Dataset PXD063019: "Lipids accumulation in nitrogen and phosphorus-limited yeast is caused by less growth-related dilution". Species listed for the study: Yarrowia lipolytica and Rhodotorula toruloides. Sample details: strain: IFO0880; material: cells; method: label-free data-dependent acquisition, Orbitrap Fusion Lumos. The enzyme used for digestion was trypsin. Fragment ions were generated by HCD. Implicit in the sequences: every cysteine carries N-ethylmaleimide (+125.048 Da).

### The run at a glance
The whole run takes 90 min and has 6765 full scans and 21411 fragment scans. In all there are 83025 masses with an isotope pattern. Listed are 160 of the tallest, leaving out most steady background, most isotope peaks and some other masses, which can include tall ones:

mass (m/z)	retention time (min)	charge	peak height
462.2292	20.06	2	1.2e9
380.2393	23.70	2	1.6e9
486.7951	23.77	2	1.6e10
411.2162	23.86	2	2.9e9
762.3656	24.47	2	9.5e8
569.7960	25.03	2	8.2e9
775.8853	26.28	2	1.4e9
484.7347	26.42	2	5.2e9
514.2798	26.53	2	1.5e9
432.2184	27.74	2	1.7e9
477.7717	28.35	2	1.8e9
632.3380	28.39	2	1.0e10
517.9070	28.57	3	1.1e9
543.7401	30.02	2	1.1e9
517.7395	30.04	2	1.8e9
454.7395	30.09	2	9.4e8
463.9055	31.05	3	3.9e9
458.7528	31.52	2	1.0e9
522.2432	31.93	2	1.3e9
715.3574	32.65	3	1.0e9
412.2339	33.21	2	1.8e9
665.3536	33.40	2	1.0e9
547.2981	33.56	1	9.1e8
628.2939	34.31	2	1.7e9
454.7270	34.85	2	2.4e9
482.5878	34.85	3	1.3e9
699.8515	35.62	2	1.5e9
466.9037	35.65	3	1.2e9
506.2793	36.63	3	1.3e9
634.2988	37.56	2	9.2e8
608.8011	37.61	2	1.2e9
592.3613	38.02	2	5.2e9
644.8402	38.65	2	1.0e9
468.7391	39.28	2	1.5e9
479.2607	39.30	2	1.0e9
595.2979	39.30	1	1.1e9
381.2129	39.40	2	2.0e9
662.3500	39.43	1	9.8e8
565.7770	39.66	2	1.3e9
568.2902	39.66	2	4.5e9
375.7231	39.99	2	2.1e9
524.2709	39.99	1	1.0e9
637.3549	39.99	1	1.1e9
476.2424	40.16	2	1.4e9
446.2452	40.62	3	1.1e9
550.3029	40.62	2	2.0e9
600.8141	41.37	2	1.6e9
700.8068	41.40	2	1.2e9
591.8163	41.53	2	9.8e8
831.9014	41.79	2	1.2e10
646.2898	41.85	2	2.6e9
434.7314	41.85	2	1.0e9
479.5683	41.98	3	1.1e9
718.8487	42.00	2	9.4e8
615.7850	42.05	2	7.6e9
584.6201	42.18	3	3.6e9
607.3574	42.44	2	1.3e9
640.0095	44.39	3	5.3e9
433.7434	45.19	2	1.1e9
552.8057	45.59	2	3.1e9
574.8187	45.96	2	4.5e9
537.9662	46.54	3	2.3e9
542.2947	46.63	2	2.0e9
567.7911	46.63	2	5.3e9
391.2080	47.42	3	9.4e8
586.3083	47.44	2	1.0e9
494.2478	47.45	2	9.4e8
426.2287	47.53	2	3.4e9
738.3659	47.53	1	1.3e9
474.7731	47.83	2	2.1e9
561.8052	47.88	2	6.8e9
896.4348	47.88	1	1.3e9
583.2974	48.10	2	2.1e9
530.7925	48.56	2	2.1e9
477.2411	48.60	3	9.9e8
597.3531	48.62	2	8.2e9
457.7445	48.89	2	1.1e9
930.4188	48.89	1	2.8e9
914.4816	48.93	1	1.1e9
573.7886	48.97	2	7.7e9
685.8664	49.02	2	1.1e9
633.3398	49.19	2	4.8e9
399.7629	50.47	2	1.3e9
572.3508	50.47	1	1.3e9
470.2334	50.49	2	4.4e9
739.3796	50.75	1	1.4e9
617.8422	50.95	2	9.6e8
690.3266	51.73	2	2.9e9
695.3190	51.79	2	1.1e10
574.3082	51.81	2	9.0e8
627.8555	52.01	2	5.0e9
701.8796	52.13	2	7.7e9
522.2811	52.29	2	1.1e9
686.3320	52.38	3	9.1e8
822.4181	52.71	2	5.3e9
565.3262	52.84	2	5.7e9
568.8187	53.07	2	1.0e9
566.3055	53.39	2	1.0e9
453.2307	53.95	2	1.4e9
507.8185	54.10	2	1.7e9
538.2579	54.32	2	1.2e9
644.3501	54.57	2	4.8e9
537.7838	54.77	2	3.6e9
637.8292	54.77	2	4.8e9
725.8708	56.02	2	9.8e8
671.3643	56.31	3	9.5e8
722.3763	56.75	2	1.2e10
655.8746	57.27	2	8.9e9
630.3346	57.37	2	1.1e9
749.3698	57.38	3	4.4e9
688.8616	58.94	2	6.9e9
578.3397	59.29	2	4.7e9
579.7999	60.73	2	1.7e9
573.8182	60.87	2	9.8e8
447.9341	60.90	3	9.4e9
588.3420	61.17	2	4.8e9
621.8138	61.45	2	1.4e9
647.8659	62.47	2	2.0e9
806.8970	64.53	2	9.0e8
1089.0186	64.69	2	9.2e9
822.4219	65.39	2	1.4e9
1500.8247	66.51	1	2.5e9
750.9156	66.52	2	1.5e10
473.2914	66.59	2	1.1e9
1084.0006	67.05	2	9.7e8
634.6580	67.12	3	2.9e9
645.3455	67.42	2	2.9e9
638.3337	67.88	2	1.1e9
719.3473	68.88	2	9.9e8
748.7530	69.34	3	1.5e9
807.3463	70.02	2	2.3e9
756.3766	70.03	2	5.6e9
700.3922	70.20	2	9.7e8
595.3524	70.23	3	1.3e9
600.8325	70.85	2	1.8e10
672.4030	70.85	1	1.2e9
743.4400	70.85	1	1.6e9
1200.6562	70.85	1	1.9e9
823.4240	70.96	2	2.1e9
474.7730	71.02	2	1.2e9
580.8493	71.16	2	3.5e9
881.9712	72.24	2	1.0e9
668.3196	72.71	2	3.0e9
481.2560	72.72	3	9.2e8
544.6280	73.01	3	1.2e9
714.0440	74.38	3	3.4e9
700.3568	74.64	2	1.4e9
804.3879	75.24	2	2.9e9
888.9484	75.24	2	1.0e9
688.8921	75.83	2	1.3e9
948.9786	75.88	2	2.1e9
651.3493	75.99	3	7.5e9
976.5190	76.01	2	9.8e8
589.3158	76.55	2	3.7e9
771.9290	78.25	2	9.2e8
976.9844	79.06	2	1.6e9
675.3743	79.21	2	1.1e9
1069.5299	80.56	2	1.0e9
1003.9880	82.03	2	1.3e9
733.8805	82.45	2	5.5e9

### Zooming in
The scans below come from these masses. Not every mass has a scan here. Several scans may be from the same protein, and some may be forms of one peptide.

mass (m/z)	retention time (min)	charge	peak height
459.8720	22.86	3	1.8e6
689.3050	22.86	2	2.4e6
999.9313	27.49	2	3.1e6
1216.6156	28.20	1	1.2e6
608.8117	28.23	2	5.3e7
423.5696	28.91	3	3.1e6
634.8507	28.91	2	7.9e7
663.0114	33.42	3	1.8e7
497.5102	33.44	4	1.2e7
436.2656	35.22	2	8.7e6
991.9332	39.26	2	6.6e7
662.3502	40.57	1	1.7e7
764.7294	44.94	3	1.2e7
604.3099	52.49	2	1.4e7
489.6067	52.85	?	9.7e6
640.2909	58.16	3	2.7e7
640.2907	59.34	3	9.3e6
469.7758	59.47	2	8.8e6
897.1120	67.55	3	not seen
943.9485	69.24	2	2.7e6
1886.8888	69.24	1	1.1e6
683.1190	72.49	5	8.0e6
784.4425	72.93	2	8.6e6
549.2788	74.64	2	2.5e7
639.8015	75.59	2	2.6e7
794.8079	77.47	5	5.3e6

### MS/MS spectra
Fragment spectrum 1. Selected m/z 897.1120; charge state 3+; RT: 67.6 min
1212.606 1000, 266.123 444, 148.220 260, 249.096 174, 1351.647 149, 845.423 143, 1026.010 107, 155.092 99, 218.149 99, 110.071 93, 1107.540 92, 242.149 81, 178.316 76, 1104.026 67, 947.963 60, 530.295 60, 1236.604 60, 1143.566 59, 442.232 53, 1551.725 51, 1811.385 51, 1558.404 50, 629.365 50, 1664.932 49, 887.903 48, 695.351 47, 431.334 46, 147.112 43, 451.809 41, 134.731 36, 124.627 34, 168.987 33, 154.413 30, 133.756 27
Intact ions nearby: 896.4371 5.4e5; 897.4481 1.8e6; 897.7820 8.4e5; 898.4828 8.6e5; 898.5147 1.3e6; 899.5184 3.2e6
What each peak is:
110.071 immonium H
147.112 y1
218.149 y2
249.096 b2-NH3
266.123 b2
530.295 PLYGV internal
629.365 PLYGVV internal
695.351 y12²⁺
947.963 y16²⁺
1026.010 y18²⁺
1107.540 y19²⁺
1143.566 y10
1212.606 y21²⁺
1236.604 b21²⁺
Rank 1: HQPLYGVVQYDFVAERPDELDAK
Chance of being right: 90%

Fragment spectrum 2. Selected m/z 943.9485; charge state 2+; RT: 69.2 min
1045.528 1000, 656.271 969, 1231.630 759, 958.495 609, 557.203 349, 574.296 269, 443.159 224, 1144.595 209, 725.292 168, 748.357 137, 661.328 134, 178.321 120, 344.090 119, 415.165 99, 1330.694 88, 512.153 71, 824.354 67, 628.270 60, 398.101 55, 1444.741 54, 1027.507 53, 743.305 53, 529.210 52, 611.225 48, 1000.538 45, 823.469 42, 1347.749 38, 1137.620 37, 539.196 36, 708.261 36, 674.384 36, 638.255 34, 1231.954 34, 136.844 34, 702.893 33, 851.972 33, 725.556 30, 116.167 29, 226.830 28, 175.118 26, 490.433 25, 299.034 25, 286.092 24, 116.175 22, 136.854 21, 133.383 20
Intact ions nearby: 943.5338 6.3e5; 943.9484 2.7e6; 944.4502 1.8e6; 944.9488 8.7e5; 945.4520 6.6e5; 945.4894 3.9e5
What each peak is:
175.118 y1
344.090 b2
415.165 a3
443.159 b3
529.210 a4
539.196 b4-H2O
557.203 b4
574.296 y6
638.255 b5-H2O
656.271 b5
661.328 y7
725.292 b6-H2O
743.305 b6
748.357 y8
824.354 b7-H2O
958.495 y10
1027.507 y11-H2O
1045.528 y11
1144.595 y12
1231.630 y13
1330.694 y14
1444.741 y15
Rank 1: CDVNVSVSPLSSPGSGTR
Chance of being right: 99%

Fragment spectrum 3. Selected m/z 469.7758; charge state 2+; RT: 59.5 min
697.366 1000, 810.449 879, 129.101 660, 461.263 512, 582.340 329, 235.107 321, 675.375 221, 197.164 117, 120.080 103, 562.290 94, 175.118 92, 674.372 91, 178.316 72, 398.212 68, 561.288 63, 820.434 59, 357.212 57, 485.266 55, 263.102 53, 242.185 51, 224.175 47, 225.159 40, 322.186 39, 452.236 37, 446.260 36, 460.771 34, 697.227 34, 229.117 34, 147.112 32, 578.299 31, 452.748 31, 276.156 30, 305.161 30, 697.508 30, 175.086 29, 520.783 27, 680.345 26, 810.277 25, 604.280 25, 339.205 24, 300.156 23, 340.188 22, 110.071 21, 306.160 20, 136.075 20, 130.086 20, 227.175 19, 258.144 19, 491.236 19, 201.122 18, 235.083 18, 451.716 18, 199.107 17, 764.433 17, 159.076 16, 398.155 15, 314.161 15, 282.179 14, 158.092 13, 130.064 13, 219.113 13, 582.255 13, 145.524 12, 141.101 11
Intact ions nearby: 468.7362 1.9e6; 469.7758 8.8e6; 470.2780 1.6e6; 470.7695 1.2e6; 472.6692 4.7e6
What each peak is:
120.080 immonium F
158.092 y1-NH3
175.118 y1
201.122 LD-CO internal
224.175 b2-H2O
225.159 b2-NH3
229.117 LD internal
242.185 b2
305.161 y2-NH3
322.186 y2
339.205 b3-H2O
340.188 b3-NH3
357.212 b3
460.771 parent-H2O²⁺
461.263 parent-NH3²⁺
582.340 y4
680.345 y5-NH3
697.366 y5
764.433 b6
810.449 y6
Rank 1: KLDIFFR
Chance of being right: 85%

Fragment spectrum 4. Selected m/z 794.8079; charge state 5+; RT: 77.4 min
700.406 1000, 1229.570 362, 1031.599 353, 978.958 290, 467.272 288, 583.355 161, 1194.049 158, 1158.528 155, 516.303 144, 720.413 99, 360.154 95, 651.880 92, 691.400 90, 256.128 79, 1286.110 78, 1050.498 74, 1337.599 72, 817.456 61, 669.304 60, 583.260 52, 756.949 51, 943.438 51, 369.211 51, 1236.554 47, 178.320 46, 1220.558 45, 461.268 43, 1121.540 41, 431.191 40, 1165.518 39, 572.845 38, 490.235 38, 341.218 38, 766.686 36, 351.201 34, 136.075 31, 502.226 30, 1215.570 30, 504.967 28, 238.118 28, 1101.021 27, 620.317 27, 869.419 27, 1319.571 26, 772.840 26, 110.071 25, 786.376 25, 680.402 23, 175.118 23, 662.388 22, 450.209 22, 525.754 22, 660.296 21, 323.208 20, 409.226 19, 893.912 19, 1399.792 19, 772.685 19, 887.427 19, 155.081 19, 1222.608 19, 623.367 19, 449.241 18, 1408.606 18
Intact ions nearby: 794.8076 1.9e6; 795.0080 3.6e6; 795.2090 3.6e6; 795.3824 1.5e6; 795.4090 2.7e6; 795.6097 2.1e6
What each peak is:
110.071 immonium H
136.075 immonium Y
155.081 PG internal
175.118 y1
238.118 PGT-H2O internal
256.128 PGT internal
360.154 PFD internal
369.211 LPGT internal
431.191 APFD internal
450.209 PNTH internal
467.272 y13³⁺
502.226 PFDAA internal
504.967 y14³⁺
516.303 y9²⁺
572.845 y10²⁺
583.260 b10²⁺
583.355 y5
620.317 PNTHVA internal
623.367 y11²⁺
651.880 y12²⁺
660.296 b12-H2O²⁺
669.304 b12²⁺
691.400 y13-H2O²⁺
700.406 y13²⁺
720.413 y6
756.949 y14²⁺
772.685 b21³⁺
786.376 b7
869.419 b8-H2O
887.427 b8
893.912 b16²⁺
943.438 b17²⁺
978.958 b18²⁺
1031.599 y9
1050.498 b9
1101.021 b20²⁺
1158.528 b21²⁺
1165.518 b10
1194.049 b22²⁺
1220.558 b23-H2O²⁺
1229.570 b23²⁺
1236.554 b11
1286.110 b24²⁺
1337.599 b12
1399.792 y13
Rank 1: LFSHETATYDATPNTHVAPFDAALPGTLPTLHPTPLR
Chance of being right: 99%

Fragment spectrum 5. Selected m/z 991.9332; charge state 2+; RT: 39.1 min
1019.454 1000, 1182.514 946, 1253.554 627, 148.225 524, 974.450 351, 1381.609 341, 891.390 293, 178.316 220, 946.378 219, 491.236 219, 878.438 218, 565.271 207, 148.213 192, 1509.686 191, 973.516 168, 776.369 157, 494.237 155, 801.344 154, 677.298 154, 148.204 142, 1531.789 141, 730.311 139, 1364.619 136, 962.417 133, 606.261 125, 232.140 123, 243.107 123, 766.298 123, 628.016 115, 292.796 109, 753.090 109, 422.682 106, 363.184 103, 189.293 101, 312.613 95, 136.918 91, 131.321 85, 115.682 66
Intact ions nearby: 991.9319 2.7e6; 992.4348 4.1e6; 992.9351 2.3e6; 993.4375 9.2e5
What each peak is:
232.140 y2
243.107 GGQ internal
363.184 y3
491.236 y4
606.261 y5
677.298 y6
730.311 b8
776.369 y7
801.344 b9
891.390 y8
1019.454 y10
1182.514 y11
1253.554 y12
1381.609 y13
1509.686 y14
Rank 1: GSSGGQQQAYGADVADQMGR
Chance of being right: 99%

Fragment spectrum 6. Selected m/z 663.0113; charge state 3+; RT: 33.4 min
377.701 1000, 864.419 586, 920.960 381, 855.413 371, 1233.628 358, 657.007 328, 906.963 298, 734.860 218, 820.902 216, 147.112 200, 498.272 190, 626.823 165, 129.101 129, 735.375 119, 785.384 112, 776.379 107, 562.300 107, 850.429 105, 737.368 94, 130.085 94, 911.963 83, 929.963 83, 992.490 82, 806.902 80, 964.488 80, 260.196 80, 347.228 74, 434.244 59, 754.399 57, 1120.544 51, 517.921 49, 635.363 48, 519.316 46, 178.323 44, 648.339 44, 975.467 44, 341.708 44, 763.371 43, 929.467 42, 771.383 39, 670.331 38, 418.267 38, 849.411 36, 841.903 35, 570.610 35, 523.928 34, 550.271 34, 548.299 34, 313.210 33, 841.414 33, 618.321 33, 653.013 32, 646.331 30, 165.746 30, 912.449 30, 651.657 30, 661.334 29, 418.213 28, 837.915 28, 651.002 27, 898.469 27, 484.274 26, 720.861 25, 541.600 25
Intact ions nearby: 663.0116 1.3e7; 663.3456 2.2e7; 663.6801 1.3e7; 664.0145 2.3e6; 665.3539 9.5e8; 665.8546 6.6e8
What each peak is:
129.101 y1-H2O
130.085 y1-NH3
147.112 y1
260.196 y2
313.210 b2
347.228 y3
377.701 b7²⁺
418.267 y4
434.244 b8²⁺
498.272 b9²⁺
519.316 y5
562.300 b10²⁺
626.823 b11²⁺
657.007 parent-H2O³⁺
661.334 b12-H2O²⁺
670.331 b12²⁺
734.860 b13²⁺
737.368 b7-NH3
754.399 b7
776.379 b14-H2O²⁺
785.384 b14²⁺
820.902 b15²⁺
837.915 y16²⁺
855.413 b16-H2O²⁺
864.419 y8
906.963 y17-H2O²⁺
911.963 b17-H2O²⁺
912.449 b17-NH3²⁺
920.960 b17²⁺
975.467 y9-NH3
992.490 y9
1120.544 y10
1233.628 y11
Rank 1: RRPSAADLQQESETASLK
Chance of being right: 99%

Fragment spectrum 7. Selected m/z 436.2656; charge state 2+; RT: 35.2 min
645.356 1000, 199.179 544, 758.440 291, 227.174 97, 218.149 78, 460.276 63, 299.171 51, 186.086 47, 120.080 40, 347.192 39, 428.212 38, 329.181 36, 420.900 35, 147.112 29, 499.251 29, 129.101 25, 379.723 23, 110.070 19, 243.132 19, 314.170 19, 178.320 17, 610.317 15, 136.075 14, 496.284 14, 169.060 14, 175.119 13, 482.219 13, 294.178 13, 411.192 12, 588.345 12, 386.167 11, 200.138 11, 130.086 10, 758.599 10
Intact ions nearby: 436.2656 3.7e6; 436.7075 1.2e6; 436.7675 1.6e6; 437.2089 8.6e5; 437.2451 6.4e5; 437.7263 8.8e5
What each peak is:
129.101 y1-H2O
130.086 y1-NH3
147.112 y1
186.086 GQ internal
199.179 a2
200.138 y2-H2O
218.149 y2
227.174 b2
243.132 LE internal
299.171 IGQ internal
314.170 LEA internal
329.181 y3-H2O
347.192 y3
379.723 y7²⁺
428.212 GQLE internal
460.276 y4
645.356 y6
758.440 y7
Rank 1: IIGQLEAK
Chance of being right: 98%

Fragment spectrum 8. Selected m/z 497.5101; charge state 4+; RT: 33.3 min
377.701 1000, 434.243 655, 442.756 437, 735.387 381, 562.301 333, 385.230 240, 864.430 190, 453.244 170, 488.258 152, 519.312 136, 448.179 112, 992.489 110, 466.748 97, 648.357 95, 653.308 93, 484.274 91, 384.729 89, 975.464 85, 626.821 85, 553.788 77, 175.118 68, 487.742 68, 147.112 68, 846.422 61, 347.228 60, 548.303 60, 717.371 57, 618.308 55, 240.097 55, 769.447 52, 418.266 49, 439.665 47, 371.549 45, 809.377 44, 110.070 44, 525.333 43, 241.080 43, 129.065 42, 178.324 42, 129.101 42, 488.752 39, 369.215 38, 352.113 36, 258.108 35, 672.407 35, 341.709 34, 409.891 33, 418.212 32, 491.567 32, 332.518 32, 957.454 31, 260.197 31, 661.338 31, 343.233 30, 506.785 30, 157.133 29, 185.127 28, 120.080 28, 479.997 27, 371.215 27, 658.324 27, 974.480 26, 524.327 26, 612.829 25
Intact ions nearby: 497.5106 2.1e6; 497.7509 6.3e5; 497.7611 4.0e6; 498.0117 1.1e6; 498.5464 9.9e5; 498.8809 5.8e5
Same neutral mass as scan 6, at another charge and at about the same time. Shared peaks include that scan's b11²⁺, y1, y2, y3, y4, y5, y8 and y9.
What each peak is:
129.101 y1-H2O
147.112 y1
240.097 QE-H2O internal
258.108 QE internal
260.197 y2
332.518 b9³⁺
347.228 y3
377.701 b7²⁺
418.212 b11³⁺
418.266 y4
434.243 b8²⁺
487.742 y9-H2O²⁺
519.312 y5
553.788 b10-NH3²⁺
562.301 b10²⁺
618.308 b11-NH3²⁺
626.821 b11²⁺
648.357 y6
661.338 b12-H2O²⁺
717.371 y7-H2O
735.387 y7
846.422 y8-H2O
864.430 y8
974.480 y9-H2O
975.464 y9-NH3
992.489 y9
Rank 1: RRPSAADLQQESETASLK
Chance of being right: 99%

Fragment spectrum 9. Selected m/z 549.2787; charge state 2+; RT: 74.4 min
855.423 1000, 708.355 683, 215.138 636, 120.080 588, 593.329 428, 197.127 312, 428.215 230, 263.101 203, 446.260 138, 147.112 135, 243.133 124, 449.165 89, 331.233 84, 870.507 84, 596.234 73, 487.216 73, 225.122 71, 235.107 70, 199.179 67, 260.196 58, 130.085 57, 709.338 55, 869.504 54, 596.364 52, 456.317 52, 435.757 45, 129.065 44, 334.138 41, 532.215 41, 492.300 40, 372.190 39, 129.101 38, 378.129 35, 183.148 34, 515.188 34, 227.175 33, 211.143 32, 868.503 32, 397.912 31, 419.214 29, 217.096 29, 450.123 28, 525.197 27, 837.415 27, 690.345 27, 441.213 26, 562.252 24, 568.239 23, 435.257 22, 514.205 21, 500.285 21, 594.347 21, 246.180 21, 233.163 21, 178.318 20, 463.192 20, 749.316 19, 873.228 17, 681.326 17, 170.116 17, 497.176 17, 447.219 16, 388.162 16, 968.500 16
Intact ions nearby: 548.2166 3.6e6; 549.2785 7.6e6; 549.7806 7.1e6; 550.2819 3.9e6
What each peak is:
120.080 immonium F
129.101 y1-H2O
130.085 y1-NH3
147.112 y1
215.138 a2
225.122 b2-H2O
235.107 FD-CO internal
243.133 b2
260.196 y2
263.101 FD internal
331.233 y3
334.138 FDA internal
372.190 b3-H2O
378.129 DFD internal
419.214 y7-H2O²⁺
428.215 y7²⁺
446.260 y4
447.219 FDAI internal
449.165 DFDA internal
487.216 b4-H2O
525.197 FDFD internal
593.329 y5
690.345 y6-H2O
708.355 y6
749.316 b6-H2O
837.415 y7-H2O
855.423 y7
968.500 y8
Rank 1: EIFDFDAIK
Chance of being right: 99%

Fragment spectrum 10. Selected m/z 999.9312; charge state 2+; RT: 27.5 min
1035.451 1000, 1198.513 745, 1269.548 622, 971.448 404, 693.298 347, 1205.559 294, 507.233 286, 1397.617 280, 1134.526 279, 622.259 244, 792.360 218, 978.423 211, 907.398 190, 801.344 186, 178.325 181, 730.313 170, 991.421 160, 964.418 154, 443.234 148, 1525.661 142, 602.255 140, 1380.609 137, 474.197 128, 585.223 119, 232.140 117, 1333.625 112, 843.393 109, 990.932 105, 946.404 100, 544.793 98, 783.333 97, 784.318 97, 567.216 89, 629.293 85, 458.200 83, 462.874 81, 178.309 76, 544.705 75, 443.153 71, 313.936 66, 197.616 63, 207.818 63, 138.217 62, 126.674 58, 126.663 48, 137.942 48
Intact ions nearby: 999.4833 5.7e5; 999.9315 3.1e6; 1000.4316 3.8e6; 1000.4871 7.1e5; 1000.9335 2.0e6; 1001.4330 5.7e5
Against scan 5, the neutral mass is about 16.00 Da heavier. Shared peaks include scan 5's b8, b9 and y2. Shifted by that mass: that scan's y4 to 507.233, y5 to 622.259, y6 to 693.298, y7 to 792.360, y8 to 907.398.
What each peak is:
232.140 y2
443.234 y4-CH4SO
474.197 b6
507.233 y4
585.223 b7-NH3
602.255 b7
622.259 y5
693.298 y6
730.313 b8
783.333 b9-H2O
784.318 b9-NH3
792.360 y7
801.344 b9
843.393 y8-CH4SO
907.398 y8
946.404 b10-H2O
964.418 b10
971.448 y10-CH4SO
978.423 y9
990.932 parent-H2O²⁺
991.421 parent-NH3²⁺
1035.451 y10
1198.513 y11
1205.559 y12-CH4SO
1269.548 y12
1380.609 y13-NH3
1397.617 y13
1525.661 y14
Rank 1: GSSGGQQQAYGADVADQM[Oxidation]GR
Chance of being right: 99%

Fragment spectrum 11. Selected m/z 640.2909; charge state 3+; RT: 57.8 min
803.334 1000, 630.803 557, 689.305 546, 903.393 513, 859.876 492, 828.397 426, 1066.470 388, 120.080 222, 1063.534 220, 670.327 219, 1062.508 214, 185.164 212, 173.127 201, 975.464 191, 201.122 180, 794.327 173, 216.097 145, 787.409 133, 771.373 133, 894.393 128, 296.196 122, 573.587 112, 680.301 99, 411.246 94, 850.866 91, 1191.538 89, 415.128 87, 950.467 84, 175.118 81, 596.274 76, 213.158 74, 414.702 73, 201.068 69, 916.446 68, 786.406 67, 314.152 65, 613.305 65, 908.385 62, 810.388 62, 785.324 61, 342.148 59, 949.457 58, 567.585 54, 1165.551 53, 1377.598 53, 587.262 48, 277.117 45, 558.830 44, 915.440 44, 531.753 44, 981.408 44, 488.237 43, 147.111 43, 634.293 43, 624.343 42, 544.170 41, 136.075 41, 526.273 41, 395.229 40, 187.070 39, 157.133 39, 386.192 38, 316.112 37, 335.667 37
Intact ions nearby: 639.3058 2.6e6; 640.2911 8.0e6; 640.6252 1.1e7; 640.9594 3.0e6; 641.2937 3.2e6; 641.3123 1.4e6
What each peak is:
120.080 immonium F
173.127 a2
175.118 y1
187.070 GE internal
201.122 b2
296.196 b3-H2O
314.152 IC-CO internal
316.112 GEE internal
335.667 y6²⁺
342.148 IC internal
386.192 y7²⁺
411.246 y3
414.702 y8²⁺
415.128 CGE internal
488.237 y9²⁺
526.273 y4
531.753 y10²⁺
544.170 CGEE internal
573.587 y15³⁺
587.262 y11-H2O²⁺
596.274 y11²⁺
613.305 y5
634.293 parent-H2O³⁺
670.327 y6
680.301 y13-H2O²⁺
689.305 y13²⁺
771.373 y7
794.327 y14-H2O²⁺
803.334 y14²⁺
810.388 y8-H2O
828.397 y8
850.866 y15-H2O²⁺
859.876 y15²⁺
894.393 y16-H2O²⁺
903.393 y16²⁺
975.464 y9
1191.538 y11
1377.598 y13
Rank 1: LSICGEESFGTGSDHVR
Chance of being right: 99%
Probable co-eluting peptide: QSFEYEVTFK, charge 2, m/z 639.31; its peaks: y1 147.111, b2 216.097, y3 395.229, y6 786.406, y7 915.440, y8 1062.508

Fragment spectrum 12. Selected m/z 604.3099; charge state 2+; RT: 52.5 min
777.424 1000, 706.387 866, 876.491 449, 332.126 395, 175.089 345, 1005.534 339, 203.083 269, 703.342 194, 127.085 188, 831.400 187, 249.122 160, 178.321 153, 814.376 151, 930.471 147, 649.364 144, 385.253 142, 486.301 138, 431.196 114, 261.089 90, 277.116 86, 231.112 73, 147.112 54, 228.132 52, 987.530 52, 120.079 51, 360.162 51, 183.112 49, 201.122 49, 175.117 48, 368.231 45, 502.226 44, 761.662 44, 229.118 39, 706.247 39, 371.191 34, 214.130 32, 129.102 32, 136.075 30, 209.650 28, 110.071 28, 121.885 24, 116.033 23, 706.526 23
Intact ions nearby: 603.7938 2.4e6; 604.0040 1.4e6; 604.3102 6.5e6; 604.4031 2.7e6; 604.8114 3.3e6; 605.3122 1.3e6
What each peak is:
136.075 immonium Y
175.089 a2
175.117 y1
201.122 EV-CO internal
203.083 b2
228.132 VAG internal
229.118 EV internal
261.089 ME internal
332.126 b3
368.231 y3-NH3
385.253 y3
431.196 b4
486.301 y4
502.226 b5
649.364 y5
706.387 y6
777.424 y7
876.491 y8
987.530 y9-H2O
1005.534 y9
Rank 1: AMEVAGYTPLR
Chance of being right: 99%

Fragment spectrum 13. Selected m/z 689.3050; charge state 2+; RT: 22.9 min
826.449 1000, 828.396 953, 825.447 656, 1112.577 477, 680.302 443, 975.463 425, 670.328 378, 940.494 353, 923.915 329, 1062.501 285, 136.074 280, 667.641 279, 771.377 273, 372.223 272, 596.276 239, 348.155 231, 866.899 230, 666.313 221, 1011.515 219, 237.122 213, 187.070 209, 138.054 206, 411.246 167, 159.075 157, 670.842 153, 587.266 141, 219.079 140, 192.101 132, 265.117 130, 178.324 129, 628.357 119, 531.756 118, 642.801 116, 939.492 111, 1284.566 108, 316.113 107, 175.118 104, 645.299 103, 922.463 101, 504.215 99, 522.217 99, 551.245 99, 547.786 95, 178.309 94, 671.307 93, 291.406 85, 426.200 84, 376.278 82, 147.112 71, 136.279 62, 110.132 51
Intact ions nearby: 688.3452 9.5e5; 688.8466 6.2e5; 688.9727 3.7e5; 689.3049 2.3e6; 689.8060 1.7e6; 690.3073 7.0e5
Compared with scan 11, this peptide measures about 541.26 Da lighter. The peaks in common include that scan's y1, y3, y6, y7, y8, y9, y10²⁺ and y11²⁺.
What each peak is:
159.075 a2
175.118 y1
187.070 b2
316.113 b3
411.246 y3
531.756 y10²⁺
587.266 y11-H2O²⁺
596.276 y11²⁺
670.328 y6
680.302 parent-H2O²⁺
771.377 y7
828.396 y8
975.463 y9
1062.501 y10
Rank 1: GEESFGTGSDHVR
Chance of being right: 99%

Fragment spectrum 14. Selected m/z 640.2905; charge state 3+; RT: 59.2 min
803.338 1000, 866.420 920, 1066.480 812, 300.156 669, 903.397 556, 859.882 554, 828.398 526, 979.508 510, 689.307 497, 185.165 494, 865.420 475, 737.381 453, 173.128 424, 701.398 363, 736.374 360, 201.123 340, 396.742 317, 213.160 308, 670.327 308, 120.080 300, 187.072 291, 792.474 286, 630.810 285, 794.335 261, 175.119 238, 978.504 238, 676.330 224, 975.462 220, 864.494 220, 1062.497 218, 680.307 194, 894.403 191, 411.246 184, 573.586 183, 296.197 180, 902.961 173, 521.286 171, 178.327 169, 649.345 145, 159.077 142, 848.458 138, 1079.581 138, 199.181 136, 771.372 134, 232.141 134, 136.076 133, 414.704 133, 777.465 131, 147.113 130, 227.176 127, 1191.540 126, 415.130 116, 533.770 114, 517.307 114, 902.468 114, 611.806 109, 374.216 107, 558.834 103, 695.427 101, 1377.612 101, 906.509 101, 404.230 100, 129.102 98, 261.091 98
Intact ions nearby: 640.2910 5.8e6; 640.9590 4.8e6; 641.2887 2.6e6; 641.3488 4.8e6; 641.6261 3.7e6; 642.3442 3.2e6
Same precursor as scan 11. The peaks in common include that scan's y9, y11, y13, y13²⁺, y14²⁺, y15²⁺, y15³⁺ and y16²⁺.
What each peak is:
120.080 immonium F
173.128 a2
175.119 y1
201.123 b2
296.197 b3-H2O
411.246 y3
414.704 y8²⁺
415.130 CGE internal
573.586 y15³⁺
670.327 y6
680.307 y13-H2O²⁺
689.307 y13²⁺
771.372 y7
794.335 y14-H2O²⁺
803.338 y14²⁺
828.398 y8
859.882 y15²⁺
903.397 y16²⁺
975.462 y9
1062.497 y10
1191.540 y11
1377.612 y13
Rank 1: LSICGEESFGTGSDHVR
Chance of being right: 99%

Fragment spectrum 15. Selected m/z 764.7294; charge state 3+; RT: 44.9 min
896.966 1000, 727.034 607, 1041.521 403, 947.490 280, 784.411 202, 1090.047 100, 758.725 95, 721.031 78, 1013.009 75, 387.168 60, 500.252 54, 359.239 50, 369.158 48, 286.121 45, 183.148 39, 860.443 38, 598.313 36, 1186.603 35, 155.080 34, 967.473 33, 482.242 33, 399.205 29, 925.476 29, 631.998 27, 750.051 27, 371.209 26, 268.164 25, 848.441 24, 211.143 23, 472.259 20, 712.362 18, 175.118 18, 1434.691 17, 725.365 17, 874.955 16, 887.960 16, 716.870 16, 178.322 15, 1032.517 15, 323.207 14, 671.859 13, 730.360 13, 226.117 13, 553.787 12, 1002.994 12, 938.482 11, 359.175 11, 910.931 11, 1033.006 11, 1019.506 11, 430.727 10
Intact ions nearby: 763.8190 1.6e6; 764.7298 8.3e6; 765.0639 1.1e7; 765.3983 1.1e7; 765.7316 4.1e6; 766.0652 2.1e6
What each peak is:
155.080 PG internal
175.118 y1
183.148 a2
211.143 b2
226.117 PQ internal
268.164 b3
286.121 PGM internal
359.239 y3
371.209 a4
387.168 PGMT internal
399.205 b4
430.727 y8²⁺
472.259 a5
482.242 b5-H2O
500.252 b5
553.787 b10²⁺
671.859 y13²⁺
716.870 b14²⁺
725.365 b7
727.034 y21³⁺
758.725 parent-H2O³⁺
784.411 y15²⁺
848.441 y16²⁺
860.443 y8
887.960 y17-H2O²⁺
896.966 y17²⁺
938.482 y18-H2O²⁺
947.490 y18²⁺
967.473 b19²⁺
1002.994 b20²⁺
1013.009 y19²⁺
1033.006 y20-NH3²⁺
1041.521 y20²⁺
1090.047 y21²⁺
1186.603 y12
Rank 1: LPGMTPQPQRPGATPTSTDAIR
Chance of being right: 99%

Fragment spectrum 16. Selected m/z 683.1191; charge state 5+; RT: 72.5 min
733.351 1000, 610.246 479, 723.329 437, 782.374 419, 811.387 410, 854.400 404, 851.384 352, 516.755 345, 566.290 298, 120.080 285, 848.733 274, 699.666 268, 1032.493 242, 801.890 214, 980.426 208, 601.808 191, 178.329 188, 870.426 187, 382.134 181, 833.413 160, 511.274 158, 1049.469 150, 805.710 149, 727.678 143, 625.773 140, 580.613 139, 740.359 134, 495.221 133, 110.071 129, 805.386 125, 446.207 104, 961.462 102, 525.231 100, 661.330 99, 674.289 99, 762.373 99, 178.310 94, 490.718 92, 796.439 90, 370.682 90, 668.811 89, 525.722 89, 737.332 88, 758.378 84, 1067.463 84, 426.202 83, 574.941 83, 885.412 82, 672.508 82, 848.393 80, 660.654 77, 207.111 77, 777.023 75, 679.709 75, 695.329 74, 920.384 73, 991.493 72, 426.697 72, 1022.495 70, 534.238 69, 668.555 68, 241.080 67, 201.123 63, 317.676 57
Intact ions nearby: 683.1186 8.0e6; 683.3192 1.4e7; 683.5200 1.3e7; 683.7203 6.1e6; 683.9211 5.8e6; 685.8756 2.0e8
What each peak is:
110.071 immonium H
120.080 immonium F
382.134 b3
426.202 b7²⁺
490.718 b8²⁺
495.221 b4
511.274 y4
516.755 y9²⁺
525.231 b9-H2O²⁺
525.722 b9-NH3²⁺
534.238 b9²⁺
566.290 y10²⁺
580.613 y16³⁺
601.808 y11²⁺
610.246 b5
661.330 y18³⁺
679.709 parent-NH3⁵⁺
695.329 a6
699.666 y19³⁺
723.329 b6
733.351 y20³⁺
737.332 b19³⁺
758.378 y14²⁺
762.373 y6
782.374 y21³⁺
801.890 y15²⁺
811.387 y22³⁺
833.413 y7
851.384 b7
854.400 y23³⁺
870.426 y16²⁺
961.462 y8
980.426 b8
991.493 y18²⁺
1032.493 y9
1049.469 b9-H2O
1067.463 b9
Rank 1: DEHIDLQESFTDLEHSANQAVAQANHHQAR
Chance of being right: 99%

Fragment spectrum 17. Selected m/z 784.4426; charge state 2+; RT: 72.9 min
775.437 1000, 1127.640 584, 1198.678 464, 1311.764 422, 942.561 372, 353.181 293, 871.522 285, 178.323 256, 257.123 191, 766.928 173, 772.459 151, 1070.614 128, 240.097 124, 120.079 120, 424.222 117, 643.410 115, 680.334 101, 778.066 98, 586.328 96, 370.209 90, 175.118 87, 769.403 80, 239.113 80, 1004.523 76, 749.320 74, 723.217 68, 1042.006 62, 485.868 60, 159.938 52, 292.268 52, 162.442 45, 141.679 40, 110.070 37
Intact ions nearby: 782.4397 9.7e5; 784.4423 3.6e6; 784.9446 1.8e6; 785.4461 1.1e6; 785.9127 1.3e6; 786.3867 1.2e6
What each peak is:
175.118 y1
239.113 b2-H2O
240.097 b2-NH3
257.123 b2
353.181 b3-NH3
370.209 b3
424.222 b4-NH3
643.410 y5
680.334 b7-NH3
772.459 y6
775.437 parent-H2O²⁺
871.522 y7
942.561 y8
1070.614 y9
1127.640 y10
1198.678 y11
1311.764 y12
Rank 1: QQLAGQAVELELLR
Chance of being right: 99%

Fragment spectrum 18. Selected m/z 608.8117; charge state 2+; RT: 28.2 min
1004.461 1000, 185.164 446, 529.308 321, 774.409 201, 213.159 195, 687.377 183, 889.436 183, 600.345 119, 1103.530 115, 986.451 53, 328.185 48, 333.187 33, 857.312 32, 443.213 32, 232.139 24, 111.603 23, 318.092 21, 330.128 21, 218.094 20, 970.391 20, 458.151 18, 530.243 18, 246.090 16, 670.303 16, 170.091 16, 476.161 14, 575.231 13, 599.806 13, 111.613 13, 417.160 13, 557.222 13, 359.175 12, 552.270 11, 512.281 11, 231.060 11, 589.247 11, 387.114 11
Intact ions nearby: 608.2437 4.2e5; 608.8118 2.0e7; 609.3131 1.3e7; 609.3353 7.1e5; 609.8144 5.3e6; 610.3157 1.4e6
What each peak is:
185.164 a2
213.159 b2
231.060 DD internal
232.139 y2
318.092 DDS internal
328.185 b3
330.128 VDD internal
333.187 y3
417.160 VDDS internal
443.213 b4
512.281 y5-NH3
529.308 y5
530.243 b5
552.270 y11²⁺
599.806 parent-H2O²⁺
600.345 y6
670.303 b7-H2O
687.377 y7
774.409 y8
889.436 y9
986.451 y10-H2O
1004.461 y10
1103.530 y11
Rank 1: IVDDSSAPVTGR
Chance of being right: 99%

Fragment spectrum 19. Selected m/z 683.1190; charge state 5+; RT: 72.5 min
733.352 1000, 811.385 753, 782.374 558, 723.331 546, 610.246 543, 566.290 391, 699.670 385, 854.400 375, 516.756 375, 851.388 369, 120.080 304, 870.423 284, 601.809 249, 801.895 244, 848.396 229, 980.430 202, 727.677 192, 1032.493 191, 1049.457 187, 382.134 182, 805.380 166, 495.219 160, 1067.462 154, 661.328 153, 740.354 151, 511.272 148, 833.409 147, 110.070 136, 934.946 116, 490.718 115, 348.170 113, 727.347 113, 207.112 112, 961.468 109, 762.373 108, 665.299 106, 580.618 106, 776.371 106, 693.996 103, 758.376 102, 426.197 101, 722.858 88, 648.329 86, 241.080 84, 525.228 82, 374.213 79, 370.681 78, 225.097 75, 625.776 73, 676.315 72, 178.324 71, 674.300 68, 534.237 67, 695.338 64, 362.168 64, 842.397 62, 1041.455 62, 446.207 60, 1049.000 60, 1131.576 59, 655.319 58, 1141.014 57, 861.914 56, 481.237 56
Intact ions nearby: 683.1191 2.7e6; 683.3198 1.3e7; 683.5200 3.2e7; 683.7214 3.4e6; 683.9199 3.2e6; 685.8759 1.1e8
The same precursor as scan 16 and at about the same time. Recurring here: scan 16's y16²⁺, y16³⁺, y18³⁺, y19³⁺, y20³⁺, y21³⁺, y22³⁺ and y23³⁺.
What each peak is:
110.070 immonium H
120.080 immonium F
225.097 HS internal
362.168 b6²⁺
374.213 y3
382.134 b3
426.197 b7²⁺
481.237 y8²⁺
490.718 b8²⁺
495.219 b4
511.272 y4
516.756 y9²⁺
525.228 b9-H2O²⁺
534.237 b9²⁺
566.290 y10²⁺
580.618 y16³⁺
601.809 y11²⁺
610.246 b5
648.329 y5
661.328 y18³⁺
695.338 a6
699.670 y19³⁺
722.858 y13²⁺
723.331 b6
733.352 y20³⁺
758.376 y14²⁺
762.373 y6
782.374 y21³⁺
801.895 y15²⁺
811.385 y22³⁺
833.409 y7
851.388 b7
854.400 y23³⁺
861.914 y16-NH3²⁺
870.423 y16²⁺
934.946 y17²⁺
961.468 y8
980.430 b8
1041.455 b18²⁺
1049.000 y19²⁺
1049.457 b9-H2O
1067.462 b9
1131.576 y10
Rank 1: DEHIDLQESFTDLEHSANQAVAQANHHQAR
Chance of being right: 99%

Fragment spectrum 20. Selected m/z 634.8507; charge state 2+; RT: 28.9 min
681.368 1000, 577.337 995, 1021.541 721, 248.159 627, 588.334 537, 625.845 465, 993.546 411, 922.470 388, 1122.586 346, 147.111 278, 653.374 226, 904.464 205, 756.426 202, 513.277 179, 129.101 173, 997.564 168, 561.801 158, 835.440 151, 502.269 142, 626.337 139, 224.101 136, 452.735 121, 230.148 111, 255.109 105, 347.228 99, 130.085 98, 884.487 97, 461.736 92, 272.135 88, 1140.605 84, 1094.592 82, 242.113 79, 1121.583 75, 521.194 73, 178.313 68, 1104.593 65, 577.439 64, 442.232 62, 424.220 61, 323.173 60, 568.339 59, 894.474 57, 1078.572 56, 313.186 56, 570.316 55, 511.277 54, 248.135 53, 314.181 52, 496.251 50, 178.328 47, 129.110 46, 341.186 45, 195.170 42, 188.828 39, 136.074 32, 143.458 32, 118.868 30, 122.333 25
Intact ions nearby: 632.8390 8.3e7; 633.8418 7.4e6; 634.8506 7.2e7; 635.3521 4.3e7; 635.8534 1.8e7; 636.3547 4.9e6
What each peak is:
129.101 y1-H2O
130.085 y1-NH3
147.111 y1
224.101 PGS-H2O internal
230.148 y2-H2O
242.113 PGS internal
248.159 y2
255.109 b2-NH3
272.135 b2
323.173 PAPG internal
341.186 b7²⁺
347.228 y3
442.232 PGSVT internal
452.735 b10-H2O²⁺
461.736 b10²⁺
496.251 b5-NH3
502.269 b11-H2O²⁺
511.277 b11²⁺
513.277 b5
561.801 b12²⁺
568.339 y12-H2O²⁺
570.316 y6-H2O
577.337 y12²⁺
588.334 y6
625.845 parent-H2O²⁺
626.337 parent-NH3²⁺
653.374 a7
681.368 b7
756.426 y8
835.440 b9
884.487 y10
894.474 a10
904.464 b10-H2O
922.470 b10
993.546 a11
997.564 y11
1021.541 b11
1094.592 a12
1104.593 b12-H2O
1122.586 b12
Rank 1: DRIGAPAPGSVTK
Chance of being right: 99%

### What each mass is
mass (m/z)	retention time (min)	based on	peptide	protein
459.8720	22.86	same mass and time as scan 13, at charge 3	GEESFGTGSDHVR	phosphoglucomutase (alpha-D-glucose-1,6-bisphosphate-dependent) (A0A0K3CLR6)
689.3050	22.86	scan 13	GEESFGTGSDHVR	phosphoglucomutase (alpha-D-glucose-1,6-bisphosphate-dependent) (A0A0K3CLR6)
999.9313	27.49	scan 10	GSSGGQQQAYGADVADQM[Oxidation]GR	BY PROTMAP: gi|472586391|gb|EMS23919.1| bud emergence protein 1 [Rhodosporidium toruloides NP11] gi|647397521|emb|CDR40593.1| RHTO0S05e05248g1_1 [Rhodosporidium toruloides] (A0A0K3CCR1)
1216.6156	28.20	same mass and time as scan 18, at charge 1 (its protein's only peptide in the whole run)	IVDDSSAPVTGR	Heat shock protein Hsp90 (A0A511K6N0) (rests on one peptide)
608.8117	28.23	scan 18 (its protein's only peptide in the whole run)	IVDDSSAPVTGR	Heat shock protein Hsp90 (A0A511K6N0) (rests on one peptide)
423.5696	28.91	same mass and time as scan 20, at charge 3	DRIGAPAPGSVTK	BY PROTMAP: gi|472586391|gb|EMS23919.1| bud emergence protein 1 [Rhodosporidium toruloides NP11] gi|647397521|emb|CDR40593.1| RHTO0S05e05248g1_1 [Rhodosporidium toruloides] (A0A0K3CCR1)
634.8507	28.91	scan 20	DRIGAPAPGSVTK	BY PROTMAP: gi|472586391|gb|EMS23919.1| bud emergence protein 1 [Rhodosporidium toruloides NP11] gi|647397521|emb|CDR40593.1| RHTO0S05e05248g1_1 [Rhodosporidium toruloides] (A0A0K3CCR1)
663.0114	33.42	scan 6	RRPSAADLQQESETASLK	Spindle assembly checkpoint component MAD1 (A0A0K3CC21)
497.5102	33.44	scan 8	RRPSAADLQQESETASLK	Spindle assembly checkpoint component MAD1 (A0A0K3CC21)
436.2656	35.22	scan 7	IIGQLEAK	Spindle assembly checkpoint component MAD1 (A0A0K3CC21)
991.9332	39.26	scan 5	GSSGGQQQAYGADVADQMGR	BY PROTMAP: gi|472586391|gb|EMS23919.1| bud emergence protein 1 [Rhodosporidium toruloides NP11] gi|647397521|emb|CDR40593.1| RHTO0S05e05248g1_1 [Rhodosporidium toruloides] (A0A0K3CCR1)
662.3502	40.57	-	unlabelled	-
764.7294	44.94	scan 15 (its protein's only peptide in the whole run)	LPGMTPQPQRPGATPTSTDAIR	CUE domain-containing protein (A0A0K3CH42) (rests on one peptide)
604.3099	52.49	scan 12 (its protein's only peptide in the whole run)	AMEVAGYTPLR	BY PROTMAP: gi|472588206|gb|EMS25678.1| pentatricopeptide repeat protein [Rhodosporidium toruloides NP11] gi|647395992|emb|CDR37987.1| RHTO0S03e01618g1_1 [Rhodosporidium toruloides] (A0A0K3CF99) (rests on one peptide)
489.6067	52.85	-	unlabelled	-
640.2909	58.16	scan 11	LSICGEESFGTGSDHVR	phosphoglucomutase (alpha-D-glucose-1,6-bisphosphate-dependent) (A0A0K3CLR6)
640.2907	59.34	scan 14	LSICGEESFGTGSDHVR	phosphoglucomutase (alpha-D-glucose-1,6-bisphosphate-dependent) (A0A0K3CLR6)
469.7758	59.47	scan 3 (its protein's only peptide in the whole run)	KLDIFFR	RHTO0S04e07910g1_1 (A0A061AWB1) (rests on one peptide)
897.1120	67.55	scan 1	HQPLYGVVQYDFVAERPDELDAK	BY PROTMAP: gi|472586391|gb|EMS23919.1| bud emergence protein 1 [Rhodosporidium toruloides NP11] gi|647397521|emb|CDR40593.1| RHTO0S05e05248g1_1 [Rhodosporidium toruloides] (A0A0K3CCR1)
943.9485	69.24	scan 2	CDVNVSVSPLSSPGSGTR	Glutamyl-tRNA(Gln) amidotransferase subunit B, mitochondrial (A0A2S9ZWT4)
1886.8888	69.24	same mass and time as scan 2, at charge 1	CDVNVSVSPLSSPGSGTR	Glutamyl-tRNA(Gln) amidotransferase subunit B, mitochondrial (A0A2S9ZWT4)
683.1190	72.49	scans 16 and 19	DEHIDLQESFTDLEHSANQAVAQANHHQAR	Spindle assembly checkpoint component MAD1 (A0A0K3CC21)
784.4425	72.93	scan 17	QQLAGQAVELELLR	Spindle assembly checkpoint component MAD1 (A0A0K3CC21)
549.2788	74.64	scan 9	EIFDFDAIK	phosphoglucomutase (alpha-D-glucose-1,6-bisphosphate-dependent) (A0A0K3CLR6)
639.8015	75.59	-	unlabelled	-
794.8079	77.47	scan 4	LFSHETATYDATPNTHVAPFDAALPGTLPTLHPTPLR	Glutamyl-tRNA(Gln) amidotransferase subunit B, mitochondrial (A0A2S9ZWT4)

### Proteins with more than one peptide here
- Scans 1, 5, 10 and 20: 3 peptides of BY PROTMAP: gi|472586391|gb|EMS23919.1| bud emergence protein 1 [Rhodosporidium toruloides NP11] gi|647397521|emb|CDR40593.1| RHTO0S05e05248g1_1 [Rhodosporidium toruloides] (FGENESH: predicted gene_6.327, A0A0K3CCR1). These scans cover residues 11-23, 191-213 and 539-558 of its 703 residues.
- Scans 2 and 4: 2 peptides of Glutamyl-tRNA(Gln) amidotransferase subunit B, mitochondrial (AAT19DRAFT_11436, A0A2S9ZWT4). These scans cover residues 59-95 and 242-259 of its 568 residues.
- Scans 6, 7, 8, 16, 17 and 19: 4 peptides of Spindle assembly checkpoint component MAD1 (FGENESH: predicted gene_3.412, A0A0K3CC21). These scans cover residues 105-122, 215-244, 353-366 and 421-428 of its 802 residues.
- Scans 9, 11, 13 and 14: 3 peptides of phosphoglucomutase (alpha-D-glucose-1,6-bisphosphate-dependent) (FGENESH: predicted gene_11.240, A0A0K3CLR6). These scans cover residues 1415-1423 and 1583-1599 of its 2206 residues.